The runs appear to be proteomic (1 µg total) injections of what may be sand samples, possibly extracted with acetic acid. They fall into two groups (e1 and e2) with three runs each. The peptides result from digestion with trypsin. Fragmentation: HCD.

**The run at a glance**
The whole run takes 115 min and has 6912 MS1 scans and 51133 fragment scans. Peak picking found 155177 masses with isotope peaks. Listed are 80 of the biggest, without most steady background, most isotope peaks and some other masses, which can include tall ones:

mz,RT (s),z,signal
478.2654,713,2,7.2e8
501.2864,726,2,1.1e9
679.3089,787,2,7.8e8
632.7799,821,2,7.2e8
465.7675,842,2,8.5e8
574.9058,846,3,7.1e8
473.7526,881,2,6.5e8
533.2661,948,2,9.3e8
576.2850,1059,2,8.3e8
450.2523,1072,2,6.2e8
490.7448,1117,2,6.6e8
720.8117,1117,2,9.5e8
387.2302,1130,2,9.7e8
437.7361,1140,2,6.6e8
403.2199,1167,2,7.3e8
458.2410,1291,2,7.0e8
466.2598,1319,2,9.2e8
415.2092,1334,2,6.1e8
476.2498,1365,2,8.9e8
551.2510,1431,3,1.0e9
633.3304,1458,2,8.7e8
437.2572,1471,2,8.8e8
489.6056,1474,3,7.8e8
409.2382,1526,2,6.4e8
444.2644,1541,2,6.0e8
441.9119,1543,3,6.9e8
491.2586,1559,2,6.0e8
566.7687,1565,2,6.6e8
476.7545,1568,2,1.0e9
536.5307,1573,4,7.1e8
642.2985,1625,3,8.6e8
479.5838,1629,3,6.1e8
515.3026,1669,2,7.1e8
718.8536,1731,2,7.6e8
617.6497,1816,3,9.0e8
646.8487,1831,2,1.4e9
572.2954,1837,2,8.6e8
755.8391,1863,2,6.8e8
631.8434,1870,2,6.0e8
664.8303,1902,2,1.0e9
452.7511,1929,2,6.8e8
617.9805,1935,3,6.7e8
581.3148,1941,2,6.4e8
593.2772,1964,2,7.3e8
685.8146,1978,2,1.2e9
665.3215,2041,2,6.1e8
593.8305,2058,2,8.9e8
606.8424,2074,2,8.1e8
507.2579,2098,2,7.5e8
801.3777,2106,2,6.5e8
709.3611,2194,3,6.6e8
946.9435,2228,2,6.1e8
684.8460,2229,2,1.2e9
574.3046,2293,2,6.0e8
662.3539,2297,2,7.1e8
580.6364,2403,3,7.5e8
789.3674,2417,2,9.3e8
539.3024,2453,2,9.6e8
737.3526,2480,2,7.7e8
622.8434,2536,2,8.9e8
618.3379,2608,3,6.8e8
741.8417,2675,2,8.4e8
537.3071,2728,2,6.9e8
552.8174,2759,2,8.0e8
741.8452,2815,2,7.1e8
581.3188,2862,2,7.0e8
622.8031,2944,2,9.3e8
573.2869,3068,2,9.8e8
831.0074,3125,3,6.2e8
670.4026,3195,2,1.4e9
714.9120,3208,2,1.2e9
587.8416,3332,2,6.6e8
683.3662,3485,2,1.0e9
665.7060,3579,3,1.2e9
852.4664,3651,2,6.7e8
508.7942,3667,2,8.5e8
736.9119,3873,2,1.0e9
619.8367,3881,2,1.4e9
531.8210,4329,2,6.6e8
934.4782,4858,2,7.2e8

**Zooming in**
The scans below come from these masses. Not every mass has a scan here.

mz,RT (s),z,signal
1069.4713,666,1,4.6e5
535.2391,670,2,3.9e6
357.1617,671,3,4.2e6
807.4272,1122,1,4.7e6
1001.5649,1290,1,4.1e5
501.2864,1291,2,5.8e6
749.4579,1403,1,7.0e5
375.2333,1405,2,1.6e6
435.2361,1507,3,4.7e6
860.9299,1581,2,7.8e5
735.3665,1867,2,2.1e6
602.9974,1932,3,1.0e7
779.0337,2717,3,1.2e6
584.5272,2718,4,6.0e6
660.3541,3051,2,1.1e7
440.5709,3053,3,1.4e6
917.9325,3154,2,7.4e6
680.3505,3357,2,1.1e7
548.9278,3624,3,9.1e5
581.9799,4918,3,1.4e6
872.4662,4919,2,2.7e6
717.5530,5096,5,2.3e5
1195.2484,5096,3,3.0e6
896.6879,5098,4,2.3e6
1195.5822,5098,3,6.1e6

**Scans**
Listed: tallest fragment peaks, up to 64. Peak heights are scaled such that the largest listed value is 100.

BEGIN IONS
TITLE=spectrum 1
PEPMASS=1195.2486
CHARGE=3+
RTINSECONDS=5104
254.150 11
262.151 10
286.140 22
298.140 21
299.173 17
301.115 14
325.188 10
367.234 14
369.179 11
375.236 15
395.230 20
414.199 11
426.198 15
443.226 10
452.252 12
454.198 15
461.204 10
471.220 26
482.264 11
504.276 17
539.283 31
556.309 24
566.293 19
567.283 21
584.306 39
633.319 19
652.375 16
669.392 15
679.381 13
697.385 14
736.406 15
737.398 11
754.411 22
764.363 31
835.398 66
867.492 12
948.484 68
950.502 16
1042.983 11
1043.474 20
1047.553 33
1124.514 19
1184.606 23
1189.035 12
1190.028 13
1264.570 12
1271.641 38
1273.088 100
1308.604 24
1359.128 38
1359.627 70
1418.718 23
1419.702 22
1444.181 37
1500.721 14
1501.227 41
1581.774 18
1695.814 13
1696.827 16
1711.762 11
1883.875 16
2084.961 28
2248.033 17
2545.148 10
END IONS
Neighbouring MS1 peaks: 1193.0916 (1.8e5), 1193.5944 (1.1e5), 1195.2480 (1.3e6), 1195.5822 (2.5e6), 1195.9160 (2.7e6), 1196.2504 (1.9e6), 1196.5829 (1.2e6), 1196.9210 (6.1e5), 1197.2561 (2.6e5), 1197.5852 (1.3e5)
Call: LGDQGLLGITAPAEYGGSGMNYFSHVIAMEELSR
Confidence in the match: confident
Also possible: nothing close
Labelled peaks:
ion	m/z
y23 2+	1273.088
y25 2+ 13C	1359.627
y8	948.484
y7	835.398
y28 2+ 13C	1501.227
b6	584.306
y11	1271.641
y25 2+	1359.128
y27 2+	1444.181
y9	1047.553
y6	764.363
y19	2084.961
b5	471.220
a6	556.309
y24 2+	1308.604
y12	1418.718
y10	1184.606
b8	754.411
b3	286.140
b6-NH3	567.283
PAE internal	298.140
y20 2+	1124.514
b6-H2O	566.293
y5	633.319
y13	1581.774
y20	2248.033
y4	504.276
QGL internal	299.173
y16	1883.875
y14 13C	1696.827
y3	375.236
a7	669.392
b8-H2O	736.406
b5-NH3	454.198
y28 2+	1500.721
b7	697.385
GDQ internal	301.115
y14	1695.814
b7-H2O	679.381
y21 2+	1189.035
y23-NH3 2+	1264.570
b9	867.492
APAE internal	369.179
b4	414.199
y19 2+	1042.983
PAEY internal	461.204
y2	262.151
a5	443.226
y23	2545.148

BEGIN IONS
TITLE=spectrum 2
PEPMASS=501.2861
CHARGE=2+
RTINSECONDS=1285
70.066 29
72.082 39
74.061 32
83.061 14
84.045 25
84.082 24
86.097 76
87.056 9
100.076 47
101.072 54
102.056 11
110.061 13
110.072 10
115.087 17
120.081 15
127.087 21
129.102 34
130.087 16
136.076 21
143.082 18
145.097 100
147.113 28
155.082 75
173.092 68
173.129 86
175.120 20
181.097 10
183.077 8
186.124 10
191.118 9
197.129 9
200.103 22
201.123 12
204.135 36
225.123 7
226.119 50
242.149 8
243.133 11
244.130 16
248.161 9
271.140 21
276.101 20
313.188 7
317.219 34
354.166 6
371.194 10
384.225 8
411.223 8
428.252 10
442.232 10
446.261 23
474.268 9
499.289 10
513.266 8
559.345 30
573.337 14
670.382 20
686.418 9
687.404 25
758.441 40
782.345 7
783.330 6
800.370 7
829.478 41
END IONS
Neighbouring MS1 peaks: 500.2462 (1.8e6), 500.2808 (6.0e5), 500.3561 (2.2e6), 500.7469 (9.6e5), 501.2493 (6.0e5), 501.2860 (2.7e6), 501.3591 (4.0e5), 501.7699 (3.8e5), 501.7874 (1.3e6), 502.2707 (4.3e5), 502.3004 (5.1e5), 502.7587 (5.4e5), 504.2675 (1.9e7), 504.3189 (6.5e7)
Call: ATAAQIELGK
Confidence in the match: confident
Also possible: nothing close
Labelled peaks:
ion	m/z
a2	145.097
L/I immonium	86.097
b2-H2O	155.082
b2	173.092
Q immonium	101.072
b3-H2O	226.119
y8	829.478
y7	758.441
y2	204.135
y3	317.219
y1-H2O	129.102
T immonium	74.061
y5	559.345
y1	147.113
E-H2O immonium	84.045
y6	687.404
K-NH3 immonium	84.082
y4	446.261
AQ internal	200.103
AAQ internal	271.140
y6-NH3	670.382
AA internal	143.082
AA-CO internal	115.087
y1-NH3	130.087
b3	244.130
IE internal	243.133
E immonium	102.056
y4-H2O	428.252
AQIE internal	442.232
y2-H2O	186.124
QIE internal	371.194
AAQI internal	384.225
QI internal	242.149
IE-H2O internal	225.123
AQI internal	313.188

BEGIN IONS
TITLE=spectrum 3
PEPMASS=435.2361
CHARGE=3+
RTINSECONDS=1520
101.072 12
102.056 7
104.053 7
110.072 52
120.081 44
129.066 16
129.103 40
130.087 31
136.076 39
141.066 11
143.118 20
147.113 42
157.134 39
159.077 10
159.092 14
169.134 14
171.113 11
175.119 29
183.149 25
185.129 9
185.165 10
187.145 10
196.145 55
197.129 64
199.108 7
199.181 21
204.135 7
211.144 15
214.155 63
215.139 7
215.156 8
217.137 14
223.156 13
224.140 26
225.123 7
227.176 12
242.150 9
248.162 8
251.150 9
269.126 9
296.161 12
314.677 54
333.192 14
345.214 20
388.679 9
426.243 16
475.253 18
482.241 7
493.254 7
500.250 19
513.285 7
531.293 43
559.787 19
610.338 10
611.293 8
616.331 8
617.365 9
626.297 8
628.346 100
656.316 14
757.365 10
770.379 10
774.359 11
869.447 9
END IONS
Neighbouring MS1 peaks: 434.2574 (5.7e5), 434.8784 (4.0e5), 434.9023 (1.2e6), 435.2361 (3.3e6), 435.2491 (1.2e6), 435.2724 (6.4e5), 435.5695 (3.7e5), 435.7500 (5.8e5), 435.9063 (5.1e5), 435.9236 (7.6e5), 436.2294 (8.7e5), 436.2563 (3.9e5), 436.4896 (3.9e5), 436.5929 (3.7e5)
Call: ALERPPMYPTK with an M+1 precursor
Confidence in the match: fairly confident
Also possible: nothing close
Labelled peaks:
ion	m/z
y1	147.113
y1-H2O	129.103
a2	157.134
Y immonium	136.076
y1-NH3	130.087
y3	345.214
y9 2+	559.787
b3-H2O	296.161
b2	185.129
y2	248.162
y10 2+	616.331
M immonium	104.053
E immonium	102.056

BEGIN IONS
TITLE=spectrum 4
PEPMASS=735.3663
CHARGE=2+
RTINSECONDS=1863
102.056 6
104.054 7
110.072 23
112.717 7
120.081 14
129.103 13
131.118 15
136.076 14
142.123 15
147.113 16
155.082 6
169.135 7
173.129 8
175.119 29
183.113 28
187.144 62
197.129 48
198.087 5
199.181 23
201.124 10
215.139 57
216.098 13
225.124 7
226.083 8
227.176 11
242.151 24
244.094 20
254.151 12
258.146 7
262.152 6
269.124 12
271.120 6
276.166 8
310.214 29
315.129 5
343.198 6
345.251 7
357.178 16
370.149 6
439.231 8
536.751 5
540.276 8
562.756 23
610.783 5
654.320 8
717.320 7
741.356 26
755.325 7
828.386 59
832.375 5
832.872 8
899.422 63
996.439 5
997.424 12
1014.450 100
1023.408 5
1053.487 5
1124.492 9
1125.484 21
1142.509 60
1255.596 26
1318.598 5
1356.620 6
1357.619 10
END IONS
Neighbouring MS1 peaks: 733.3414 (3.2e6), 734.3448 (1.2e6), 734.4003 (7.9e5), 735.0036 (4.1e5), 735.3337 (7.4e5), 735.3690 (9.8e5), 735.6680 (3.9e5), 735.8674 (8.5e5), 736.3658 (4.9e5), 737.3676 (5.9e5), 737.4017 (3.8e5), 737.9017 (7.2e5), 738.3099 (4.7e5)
Call: ITLQDASSNTYTR
Confidence in the match: confident
Also possible: nothing close
Labelled peaks:
ion	m/z
y9	1014.450
y8	899.422
a2	187.144
y10	1142.509
y7	828.386
b2	215.139
b2-H2O	197.129
y1	175.119
b3-H2O	310.214
y6	741.356
y11	1255.596
LQ internal	242.151
y10-H2O 2+	562.756
y10-NH3	1125.484
QD internal	244.094
LQD internal	357.178
Y immonium	136.076
NT internal	216.098
y9-NH3	997.424
y10-H2O	1124.492
y5	654.320
y3	439.231
y2	276.166
y4	540.276
TLQ internal	343.198
NT-H2O internal	198.087
QDA internal	315.129
y9-H2O	996.439

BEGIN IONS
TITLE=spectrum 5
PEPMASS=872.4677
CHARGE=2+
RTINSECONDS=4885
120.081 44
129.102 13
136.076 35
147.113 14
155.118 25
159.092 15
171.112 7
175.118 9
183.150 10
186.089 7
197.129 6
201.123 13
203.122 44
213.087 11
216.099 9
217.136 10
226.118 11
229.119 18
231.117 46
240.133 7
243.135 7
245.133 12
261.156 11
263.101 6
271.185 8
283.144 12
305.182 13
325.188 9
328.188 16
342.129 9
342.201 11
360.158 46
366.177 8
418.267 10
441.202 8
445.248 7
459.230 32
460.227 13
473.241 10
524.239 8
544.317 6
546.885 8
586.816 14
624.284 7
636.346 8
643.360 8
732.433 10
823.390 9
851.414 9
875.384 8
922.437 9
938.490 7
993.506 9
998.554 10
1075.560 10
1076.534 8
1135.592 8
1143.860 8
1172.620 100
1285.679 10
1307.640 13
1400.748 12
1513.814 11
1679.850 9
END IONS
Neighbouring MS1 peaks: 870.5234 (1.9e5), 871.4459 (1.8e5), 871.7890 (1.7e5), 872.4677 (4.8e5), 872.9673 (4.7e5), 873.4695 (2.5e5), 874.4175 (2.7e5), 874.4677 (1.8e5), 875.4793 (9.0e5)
Call: VMLDLPDEVNSLLSAK
Confidence in the match: confident
Also possible: nothing close
Labelled peaks:
ion	m/z
y11	1172.620
MLD internal	360.158
b2	231.117
a2	203.122
b4	459.230
y11 2+	586.816
y1	147.113
y2-NH3	201.123
y1-H2O	129.102
y3	305.182
y13	1400.748
y14	1513.814
LDL internal	342.201
y12	1285.679
y10	1075.560
y7	732.433
MLDL internal	473.241
y4	418.267
PDE internal	342.129
DLPD internal	441.202
y12 2+	643.360

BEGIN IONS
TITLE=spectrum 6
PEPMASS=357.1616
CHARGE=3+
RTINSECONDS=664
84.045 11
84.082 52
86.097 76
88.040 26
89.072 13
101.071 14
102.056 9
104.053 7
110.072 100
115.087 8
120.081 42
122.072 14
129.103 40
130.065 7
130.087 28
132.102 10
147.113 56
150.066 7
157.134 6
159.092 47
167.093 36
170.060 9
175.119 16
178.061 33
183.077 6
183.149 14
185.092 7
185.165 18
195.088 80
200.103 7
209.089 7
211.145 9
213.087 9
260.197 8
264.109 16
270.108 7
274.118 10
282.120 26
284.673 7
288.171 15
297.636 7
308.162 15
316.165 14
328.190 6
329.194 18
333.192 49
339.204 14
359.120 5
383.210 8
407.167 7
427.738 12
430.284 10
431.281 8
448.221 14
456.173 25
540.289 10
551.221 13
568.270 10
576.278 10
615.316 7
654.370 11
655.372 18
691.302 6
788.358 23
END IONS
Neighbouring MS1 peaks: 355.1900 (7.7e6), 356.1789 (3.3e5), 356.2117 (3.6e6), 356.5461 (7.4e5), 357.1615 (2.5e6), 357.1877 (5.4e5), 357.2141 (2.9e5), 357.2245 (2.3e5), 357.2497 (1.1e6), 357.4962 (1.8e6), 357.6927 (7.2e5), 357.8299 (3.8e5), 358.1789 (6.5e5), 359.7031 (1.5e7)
Call: SGHPDGADWK
Confidence in the match: confident
Also possible: nothing close
Labelled peaks:
ion	m/z
H immonium	110.072
y1	147.113
K-NH3 immonium	84.082
y2	333.192
W immonium	159.092
y1-H2O	129.103
y1-NH3	130.087
D immonium	88.040
b3	282.120
PDGAD internal	456.173
y7	788.358
b3-H2O	264.109
y2-NH3	316.165
y3	448.221
b6	551.221
y5	576.278
PDG internal	270.108
GHPD internal	407.167
y6	691.302
DGAD internal	359.120

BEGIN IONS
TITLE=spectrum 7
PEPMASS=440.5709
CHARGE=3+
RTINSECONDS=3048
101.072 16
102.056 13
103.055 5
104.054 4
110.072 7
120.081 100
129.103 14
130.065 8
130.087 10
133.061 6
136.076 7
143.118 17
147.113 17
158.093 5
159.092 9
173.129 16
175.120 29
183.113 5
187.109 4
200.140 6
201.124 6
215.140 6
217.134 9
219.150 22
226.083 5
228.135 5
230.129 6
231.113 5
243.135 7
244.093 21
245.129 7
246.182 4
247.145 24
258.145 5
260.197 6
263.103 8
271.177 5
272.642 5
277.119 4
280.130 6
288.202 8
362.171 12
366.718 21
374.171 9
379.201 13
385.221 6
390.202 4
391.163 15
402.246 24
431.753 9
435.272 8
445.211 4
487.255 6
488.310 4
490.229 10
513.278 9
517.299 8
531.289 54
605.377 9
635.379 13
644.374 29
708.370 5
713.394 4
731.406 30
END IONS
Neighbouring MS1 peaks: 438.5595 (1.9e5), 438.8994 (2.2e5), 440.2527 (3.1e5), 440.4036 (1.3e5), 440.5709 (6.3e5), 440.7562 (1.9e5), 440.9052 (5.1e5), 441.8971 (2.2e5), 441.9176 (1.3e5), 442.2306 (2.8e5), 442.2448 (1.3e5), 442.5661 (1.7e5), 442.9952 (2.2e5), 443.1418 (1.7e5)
Call: VFDQVSLENLR
Confidence in the match: confident
Also possible: nothing close
Labelled peaks:
ion	m/z
F immonium	120.081
y4	531.289
y6	731.406
y5	644.374
y1	175.120
y3	402.246
b2	247.145
a2	219.150
DQ internal	244.093
SL-CO internal	173.129
Q immonium	101.072
FDQ internal	391.163
E immonium	102.056
b3	362.171
b4	490.229
y4-H2O	513.278
FD internal	263.103
y2	288.202
LE internal	243.135
SL internal	201.124
QV-CO internal	200.140
LE-CO internal	215.140
y3-NH3	385.221
SL-H2O internal	183.113
QV internal	228.135
y2-NH3	271.177
y1-NH3	158.093
VS internal	187.109
y6-H2O	713.394

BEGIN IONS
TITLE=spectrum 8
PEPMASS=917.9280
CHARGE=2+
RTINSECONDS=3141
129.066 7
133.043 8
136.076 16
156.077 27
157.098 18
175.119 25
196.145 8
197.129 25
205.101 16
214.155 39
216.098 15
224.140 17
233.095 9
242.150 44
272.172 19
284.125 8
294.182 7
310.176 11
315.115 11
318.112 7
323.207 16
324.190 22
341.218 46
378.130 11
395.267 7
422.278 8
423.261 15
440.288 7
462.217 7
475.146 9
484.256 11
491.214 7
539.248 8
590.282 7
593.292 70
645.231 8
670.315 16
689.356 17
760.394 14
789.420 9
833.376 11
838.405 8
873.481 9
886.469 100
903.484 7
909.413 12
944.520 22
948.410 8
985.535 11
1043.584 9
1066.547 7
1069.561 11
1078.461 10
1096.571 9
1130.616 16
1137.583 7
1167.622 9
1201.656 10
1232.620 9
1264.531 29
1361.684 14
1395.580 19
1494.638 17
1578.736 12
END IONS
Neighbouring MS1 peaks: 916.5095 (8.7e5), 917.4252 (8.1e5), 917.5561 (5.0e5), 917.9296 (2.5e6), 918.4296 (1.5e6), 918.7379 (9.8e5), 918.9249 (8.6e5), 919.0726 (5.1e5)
Call: QLVVMGEMNYGENTIH
Confidence in the match: confident
Also possible: nothing close
Labelled peaks:
ion	m/z
b3	341.218
b2	242.150
a2	214.155
y11	1264.531
y1	156.077
b3-NH3	324.190
y12	1395.580
b2-H2O	224.140
y13	1494.638
b3-H2O	323.207
Y immonium	136.076
y6	670.315
b4-NH3	423.261
precursor-NH3 2+	909.413
y7	833.376
y4	484.256
y9	1078.461
b4-H2O	422.278
b4	440.288
MGE internal	318.112

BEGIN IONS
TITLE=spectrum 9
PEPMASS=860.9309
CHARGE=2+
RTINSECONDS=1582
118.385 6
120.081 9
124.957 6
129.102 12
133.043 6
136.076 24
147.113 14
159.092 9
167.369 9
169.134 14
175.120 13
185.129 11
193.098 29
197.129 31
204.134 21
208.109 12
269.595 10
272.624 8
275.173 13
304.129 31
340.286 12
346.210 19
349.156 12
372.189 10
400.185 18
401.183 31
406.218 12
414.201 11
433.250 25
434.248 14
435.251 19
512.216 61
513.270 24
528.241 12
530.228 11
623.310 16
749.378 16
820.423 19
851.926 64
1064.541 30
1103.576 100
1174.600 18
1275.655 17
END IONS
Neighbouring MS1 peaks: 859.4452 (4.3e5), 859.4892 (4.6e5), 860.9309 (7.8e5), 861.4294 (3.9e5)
Call: QPGYTAPSVASSSAAAAGK
Confidence in the match: confident
Also possible: nothing close
Labelled peaks:
ion	m/z
y13	1103.576
precursor-H2O 2+	851.926
Y immonium	136.076
y2	204.134
y4	346.210
y10	820.423
y14	1174.600
y15	1275.655
y9	749.378
y1	147.113
y3	275.173
y1-H2O	129.102
b2-H2O	208.109
b5-NH3	530.228

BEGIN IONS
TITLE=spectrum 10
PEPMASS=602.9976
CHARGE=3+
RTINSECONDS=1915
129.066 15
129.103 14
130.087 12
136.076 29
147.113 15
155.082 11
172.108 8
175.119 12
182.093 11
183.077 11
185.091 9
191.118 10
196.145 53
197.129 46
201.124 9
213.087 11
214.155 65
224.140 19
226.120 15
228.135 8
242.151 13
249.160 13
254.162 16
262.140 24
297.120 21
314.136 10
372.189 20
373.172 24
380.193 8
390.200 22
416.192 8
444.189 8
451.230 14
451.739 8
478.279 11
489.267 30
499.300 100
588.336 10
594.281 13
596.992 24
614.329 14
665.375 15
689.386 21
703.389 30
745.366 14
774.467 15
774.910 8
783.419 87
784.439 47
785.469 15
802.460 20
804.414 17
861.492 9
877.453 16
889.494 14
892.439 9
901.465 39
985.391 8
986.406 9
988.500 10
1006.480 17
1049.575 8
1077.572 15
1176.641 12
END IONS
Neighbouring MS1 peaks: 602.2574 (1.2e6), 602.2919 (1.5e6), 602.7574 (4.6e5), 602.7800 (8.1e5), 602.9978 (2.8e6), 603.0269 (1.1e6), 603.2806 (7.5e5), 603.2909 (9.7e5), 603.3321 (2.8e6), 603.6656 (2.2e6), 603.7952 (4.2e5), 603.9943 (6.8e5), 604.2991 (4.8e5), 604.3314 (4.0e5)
Call: QLPRPQVSPDTVVQDK
Confidence in the match: confident
Also possible: nothing close
Labelled peaks:
ion	m/z
y14 2+	783.419
a2	214.155
y8	901.465
b6-NH3	703.389
y4	489.267
y2	262.140
precursor-H2O 3+	596.992
y3-NH3	373.172
y3	390.200
y6	689.386
b7-NH3	802.460
y3-H2O	372.189
b2-H2O	224.140
y7	804.414
PR internal	254.162
y1	147.113
PRPQVS internal	665.375
PQ internal	226.120
b8-NH3	889.494
y8 2+	451.230
y1-H2O	129.103
b2	242.151
y1-NH3	130.087
b4-NH3	478.279
PD internal	213.087
PDT internal	314.136
y5	588.336
y9	988.500
SP internal	185.091
TV internal	201.124
QV internal	228.135
y14-NH3 2+	774.910

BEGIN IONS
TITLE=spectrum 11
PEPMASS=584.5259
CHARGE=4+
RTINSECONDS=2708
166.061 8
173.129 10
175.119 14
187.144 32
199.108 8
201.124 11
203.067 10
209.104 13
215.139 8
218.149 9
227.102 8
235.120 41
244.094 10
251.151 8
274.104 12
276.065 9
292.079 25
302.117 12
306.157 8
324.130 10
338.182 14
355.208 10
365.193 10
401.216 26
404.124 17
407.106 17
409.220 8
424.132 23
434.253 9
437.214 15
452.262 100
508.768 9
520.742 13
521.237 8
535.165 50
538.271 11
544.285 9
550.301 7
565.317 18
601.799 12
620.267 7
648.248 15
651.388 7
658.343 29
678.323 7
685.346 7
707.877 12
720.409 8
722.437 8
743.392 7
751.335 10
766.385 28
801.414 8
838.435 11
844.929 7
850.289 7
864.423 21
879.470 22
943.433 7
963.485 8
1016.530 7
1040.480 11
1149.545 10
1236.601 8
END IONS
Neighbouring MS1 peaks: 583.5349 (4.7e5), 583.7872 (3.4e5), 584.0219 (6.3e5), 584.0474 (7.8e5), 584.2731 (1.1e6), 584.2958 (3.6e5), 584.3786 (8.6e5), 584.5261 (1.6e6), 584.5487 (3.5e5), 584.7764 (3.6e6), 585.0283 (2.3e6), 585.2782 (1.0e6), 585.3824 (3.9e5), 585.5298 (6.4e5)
Call: MC(+57.02)DQISDAVLDAHLAQDPHAK
Confidence in the match: confident
Also possible: nothing close
Labelled peaks:
ion	m/z
y4	452.262
b4	535.165
PH internal	235.120
y12 2+	658.343
y7	766.385
b2	292.079
y8	879.470
C(+57.02)DQ internal	404.124
b3	407.106
b5	648.248
LDAH internal	437.214
y3-NH3	338.182
AH internal	209.104
SDA internal	274.104
y11 2+	601.799
y13 2+	707.877
y2-NH3	201.124
DAH internal	324.130
SD internal	203.067
y3	355.208
DQ internal	244.094
y2	218.149
y10 2+	544.285
y4-H2O	434.253
y9 2+	508.768
C(+57.02)D internal	276.065
HL internal	251.151
PHA internal	306.157
y14 2+	743.392
y6-NH3	678.323
y9	1016.530

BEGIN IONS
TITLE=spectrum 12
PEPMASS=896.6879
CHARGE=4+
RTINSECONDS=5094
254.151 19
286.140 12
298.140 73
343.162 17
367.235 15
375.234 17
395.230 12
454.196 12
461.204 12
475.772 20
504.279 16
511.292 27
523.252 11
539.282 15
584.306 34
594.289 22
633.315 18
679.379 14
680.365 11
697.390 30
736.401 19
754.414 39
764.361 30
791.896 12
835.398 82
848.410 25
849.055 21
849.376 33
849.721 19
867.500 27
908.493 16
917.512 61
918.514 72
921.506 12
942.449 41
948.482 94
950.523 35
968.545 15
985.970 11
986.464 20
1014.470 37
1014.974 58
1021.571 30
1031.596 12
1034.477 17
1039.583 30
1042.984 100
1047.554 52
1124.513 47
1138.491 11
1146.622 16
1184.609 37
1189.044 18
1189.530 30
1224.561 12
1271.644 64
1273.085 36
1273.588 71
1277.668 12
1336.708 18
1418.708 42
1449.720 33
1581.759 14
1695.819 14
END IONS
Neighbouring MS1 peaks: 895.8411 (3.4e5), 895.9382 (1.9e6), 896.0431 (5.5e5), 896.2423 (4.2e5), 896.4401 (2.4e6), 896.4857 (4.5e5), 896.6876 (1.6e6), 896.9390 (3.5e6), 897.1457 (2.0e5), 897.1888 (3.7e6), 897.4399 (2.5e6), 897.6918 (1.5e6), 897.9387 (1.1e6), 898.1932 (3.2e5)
Same neutral mass as scan 1, in a different charge state and at about the same time. Recurring here: scan 1's y11, y12, y13, y14, y19 2+, y20 2+, y21 2+ and y23 2+.
Call: LGDQGLLGITAPAEYGGSGMNYFSHVIAMEELSR
Confidence in the match: confident
Also possible: nothing close
Labelled peaks:
ion	m/z
y19 2+	1042.984
y8	948.482
y7	835.398
PAE internal	298.140
y23 2+ 13C	1273.588
y11	1271.644
y18 2+ 13C	1014.974
y9	1047.554
y20 2+	1124.513
y12	1418.708
y16 2+	942.449
b8	754.414
y10	1184.609
y18 2+	1014.470
y23 2+	1273.085
b10-H2O	950.523
b6	584.306
b11	1039.583
b7	697.390
y6	764.361
b11-H2O	1021.571
b9	867.500
y14 2+	848.410
y23 3+	849.055
y17 2+ 13C	986.464
b8-H2O	736.401
y21 2+	1189.044
b14	1336.708
y5	633.315
y3	375.234
y19-NH3 2+	1034.477
y4	504.279
b10	968.545
y14	1695.819
b7-H2O	679.379
y13	1581.759
PAEY internal	461.204
b3	286.140
y22 2+	1224.561
b5-NH3	454.196
y17 2+	985.970
b7-NH3	680.365

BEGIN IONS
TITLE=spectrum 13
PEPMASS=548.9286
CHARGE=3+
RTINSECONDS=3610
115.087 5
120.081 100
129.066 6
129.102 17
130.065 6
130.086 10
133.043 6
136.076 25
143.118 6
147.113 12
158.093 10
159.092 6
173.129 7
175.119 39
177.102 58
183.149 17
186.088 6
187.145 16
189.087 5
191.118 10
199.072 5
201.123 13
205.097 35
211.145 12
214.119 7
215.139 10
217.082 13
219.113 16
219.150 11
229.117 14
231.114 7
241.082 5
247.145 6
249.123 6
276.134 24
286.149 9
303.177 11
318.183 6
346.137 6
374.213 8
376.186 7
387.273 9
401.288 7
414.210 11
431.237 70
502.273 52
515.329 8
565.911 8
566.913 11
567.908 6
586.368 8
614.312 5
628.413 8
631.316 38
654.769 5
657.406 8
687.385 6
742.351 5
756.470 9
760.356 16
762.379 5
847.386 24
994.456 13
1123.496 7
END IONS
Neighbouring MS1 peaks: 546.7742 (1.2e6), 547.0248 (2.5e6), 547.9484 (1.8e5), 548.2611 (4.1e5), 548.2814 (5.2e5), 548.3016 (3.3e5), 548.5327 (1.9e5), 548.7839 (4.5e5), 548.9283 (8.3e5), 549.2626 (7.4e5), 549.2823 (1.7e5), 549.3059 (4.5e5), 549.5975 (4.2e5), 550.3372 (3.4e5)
Call: GFAFVEFSEEAGAQR
Confidence in the match: confident
Also possible: nothing close
Labelled peaks:
ion	m/z
F immonium	120.081
y4	431.237
a2	177.102
y5	502.273
y1	175.119
y6	631.316
b2	205.097
b3	276.134
y8	847.386
y7	760.356
FA internal	219.113
VE internal	229.117
VE-CO internal	201.123
SE internal	217.082
y9	994.456
FV-CO internal	219.150
y4-NH3	414.210
y2	303.177
FA-CO internal	191.118
y1-NH3	158.093
y2-NH3	286.149
y3	374.213
y10	1123.496
FVE internal	376.186
AG internal	129.066
AFV internal	318.183
FV internal	247.145
SE-H2O internal	199.072
SE-CO internal	189.087
y7-H2O	742.351

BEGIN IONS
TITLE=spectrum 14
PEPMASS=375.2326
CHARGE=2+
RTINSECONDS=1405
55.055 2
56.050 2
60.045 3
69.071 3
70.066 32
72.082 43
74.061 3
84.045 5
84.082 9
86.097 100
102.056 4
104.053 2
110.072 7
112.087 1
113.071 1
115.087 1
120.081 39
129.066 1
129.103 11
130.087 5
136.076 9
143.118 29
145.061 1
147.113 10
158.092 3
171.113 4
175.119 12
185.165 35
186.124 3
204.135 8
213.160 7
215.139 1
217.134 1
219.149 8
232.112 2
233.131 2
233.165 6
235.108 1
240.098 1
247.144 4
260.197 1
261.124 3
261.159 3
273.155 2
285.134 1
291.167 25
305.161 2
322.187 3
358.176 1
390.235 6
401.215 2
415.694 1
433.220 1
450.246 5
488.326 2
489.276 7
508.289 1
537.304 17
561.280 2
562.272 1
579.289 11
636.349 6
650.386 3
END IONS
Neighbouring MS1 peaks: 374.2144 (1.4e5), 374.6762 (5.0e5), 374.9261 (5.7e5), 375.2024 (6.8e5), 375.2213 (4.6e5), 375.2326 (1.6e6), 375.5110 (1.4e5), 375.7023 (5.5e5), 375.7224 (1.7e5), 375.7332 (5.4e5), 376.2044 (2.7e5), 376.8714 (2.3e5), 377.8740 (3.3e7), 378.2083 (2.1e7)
Call: VIFVSGK
Confidence in the match: confident
Also possible: nothing close
Labelled peaks:
ion	m/z
L/I immonium	86.097
V immonium	72.082
F immonium	120.081
a2	185.165
y3	291.167
y5	537.304
y1-H2O	129.103
y1	147.113
K-NH3 immonium	84.082
y2	204.135
FV-CO internal	219.149
b2	213.160
IF-CO internal	233.165
y4	390.235
y1-NH3	130.087
FV internal	247.144
IF internal	261.159
y6	650.386
y2-H2O	186.124
S immonium	60.045
y3-H2O	273.155
SG internal	145.061

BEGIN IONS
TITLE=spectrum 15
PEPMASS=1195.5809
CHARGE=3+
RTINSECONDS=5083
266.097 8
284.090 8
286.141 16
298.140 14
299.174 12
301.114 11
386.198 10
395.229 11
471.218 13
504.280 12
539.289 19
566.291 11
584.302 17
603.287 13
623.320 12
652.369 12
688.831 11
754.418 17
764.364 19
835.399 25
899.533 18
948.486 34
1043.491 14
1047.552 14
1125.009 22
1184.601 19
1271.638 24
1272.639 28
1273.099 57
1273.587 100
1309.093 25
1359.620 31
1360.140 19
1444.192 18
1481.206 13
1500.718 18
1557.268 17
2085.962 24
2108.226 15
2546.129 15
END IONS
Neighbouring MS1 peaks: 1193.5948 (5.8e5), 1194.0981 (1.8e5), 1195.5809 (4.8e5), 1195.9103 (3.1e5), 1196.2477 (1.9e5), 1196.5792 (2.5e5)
Against scan 1, the neutral mass is about 1.00 Da heavier. Recurring here: scan 1's b8, y4, y6, y7, y8, y9, y10 and y11. Shifted by that mass, divided by the ion's charge: that scan's y19 to 2085.962, y19 2+ to 1043.491, y20 2+ to 1125.009, y23 to 2546.129, y23 2+ to 1273.587.
Call: LGDQGLLGITAPAEYGGSGMN(+0.98)YFSHVIAMEELSR
Confidence in the match: leaning
Also possible: nothing close
Labelled peaks:
ion	m/z
y23 2+	1273.587
y8	948.486
y25 2+	1359.620
y11 13C	1272.639
y24 2+	1309.093
y7	835.399
y19	2085.962
y11	1271.638
y20 2+	1125.009
y6	764.364
y10	1184.601
b8	754.418
b6	584.302
b3	286.141
y23	2546.129
y19 2+	1043.491
PAE internal	298.140
y9	1047.552
b5	471.218
y4	504.280
QGL internal	299.174
b6-H2O	566.291
GDQ internal	301.114

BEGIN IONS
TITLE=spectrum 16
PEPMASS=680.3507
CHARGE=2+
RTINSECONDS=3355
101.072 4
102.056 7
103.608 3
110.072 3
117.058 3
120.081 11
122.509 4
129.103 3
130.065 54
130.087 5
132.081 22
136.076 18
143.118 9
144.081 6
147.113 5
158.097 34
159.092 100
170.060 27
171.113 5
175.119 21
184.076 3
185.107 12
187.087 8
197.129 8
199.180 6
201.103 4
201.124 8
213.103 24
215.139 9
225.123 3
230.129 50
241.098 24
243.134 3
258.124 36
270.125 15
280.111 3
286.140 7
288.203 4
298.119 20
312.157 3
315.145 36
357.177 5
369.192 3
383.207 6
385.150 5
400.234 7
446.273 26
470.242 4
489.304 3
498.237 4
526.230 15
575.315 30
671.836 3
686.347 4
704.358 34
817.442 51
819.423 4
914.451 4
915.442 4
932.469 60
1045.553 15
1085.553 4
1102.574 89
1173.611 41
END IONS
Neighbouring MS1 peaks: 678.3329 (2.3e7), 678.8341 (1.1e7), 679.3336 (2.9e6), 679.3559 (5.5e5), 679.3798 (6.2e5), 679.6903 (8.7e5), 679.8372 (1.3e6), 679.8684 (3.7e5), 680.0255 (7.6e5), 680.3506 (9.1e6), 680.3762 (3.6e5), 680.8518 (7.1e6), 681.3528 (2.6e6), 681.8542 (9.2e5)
Call: WAGLDLEEGTIR
Confidence in the match: confident
Also possible: nothing close
Labelled peaks:
ion	m/z
W immonium	159.092
y10	1102.574
y8	932.469
y7	817.442
a2	230.129
y11	1173.611
b2	258.124
b3	315.145
y6	704.358
y5	575.315
y4	446.273
y1	175.119
y9	1045.553
GL-CO internal	143.118
TI internal	215.139
TI-H2O internal	197.129
E immonium	102.056
GLD internal	286.140
AGLD internal	357.177
GL internal	171.113
y2	288.203
y6-H2O	686.347
y8-H2O	914.451
y8-NH3	915.442
y10-NH3	1085.553
LE internal	243.134
LE-H2O internal	225.123
precursor-NH3 2+	671.836

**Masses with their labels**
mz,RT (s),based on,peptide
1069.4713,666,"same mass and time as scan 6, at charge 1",SGHPDGADWK
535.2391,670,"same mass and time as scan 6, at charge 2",SGHPDGADWK
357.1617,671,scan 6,SGHPDGADWK
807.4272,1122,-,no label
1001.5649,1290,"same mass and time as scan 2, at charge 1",ATAAQIELGK
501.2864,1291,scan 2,ATAAQIELGK
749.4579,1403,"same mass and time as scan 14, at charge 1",VIFVSGK
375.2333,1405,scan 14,VIFVSGK
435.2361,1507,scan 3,ALERPPMYPTK with an M+1 precursor
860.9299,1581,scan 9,QPGYTAPSVASSSAAAAGK
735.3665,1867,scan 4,ITLQDASSNTYTR
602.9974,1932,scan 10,QLPRPQVSPDTVVQDK
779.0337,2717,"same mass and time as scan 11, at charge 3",MC(+57.02)DQISDAVLDAHLAQDPHAK
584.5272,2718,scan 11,MC(+57.02)DQISDAVLDAHLAQDPHAK
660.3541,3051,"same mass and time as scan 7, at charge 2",VFDQVSLENLR
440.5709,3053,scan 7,VFDQVSLENLR
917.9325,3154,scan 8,QLVVMGEMNYGENTIH
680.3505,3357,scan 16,WAGLDLEEGTIR
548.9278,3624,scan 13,GFAFVEFSEEAGAQR
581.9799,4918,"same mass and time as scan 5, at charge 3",VMLDLPDEVNSLLSAK
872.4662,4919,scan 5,VMLDLPDEVNSLLSAK
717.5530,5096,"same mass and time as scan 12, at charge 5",LGDQGLLGITAPAEYGGSGMNYFSHVIAMEELSR
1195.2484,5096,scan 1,LGDQGLLGITAPAEYGGSGMNYFSHVIAMEELSR
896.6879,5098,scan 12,LGDQGLLGITAPAEYGGSGMNYFSHVIAMEELSR
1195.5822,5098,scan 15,LGDQGLLGITAPAEYGGSGMN(+0.98)YFSHVIAMEELSR (uncertain)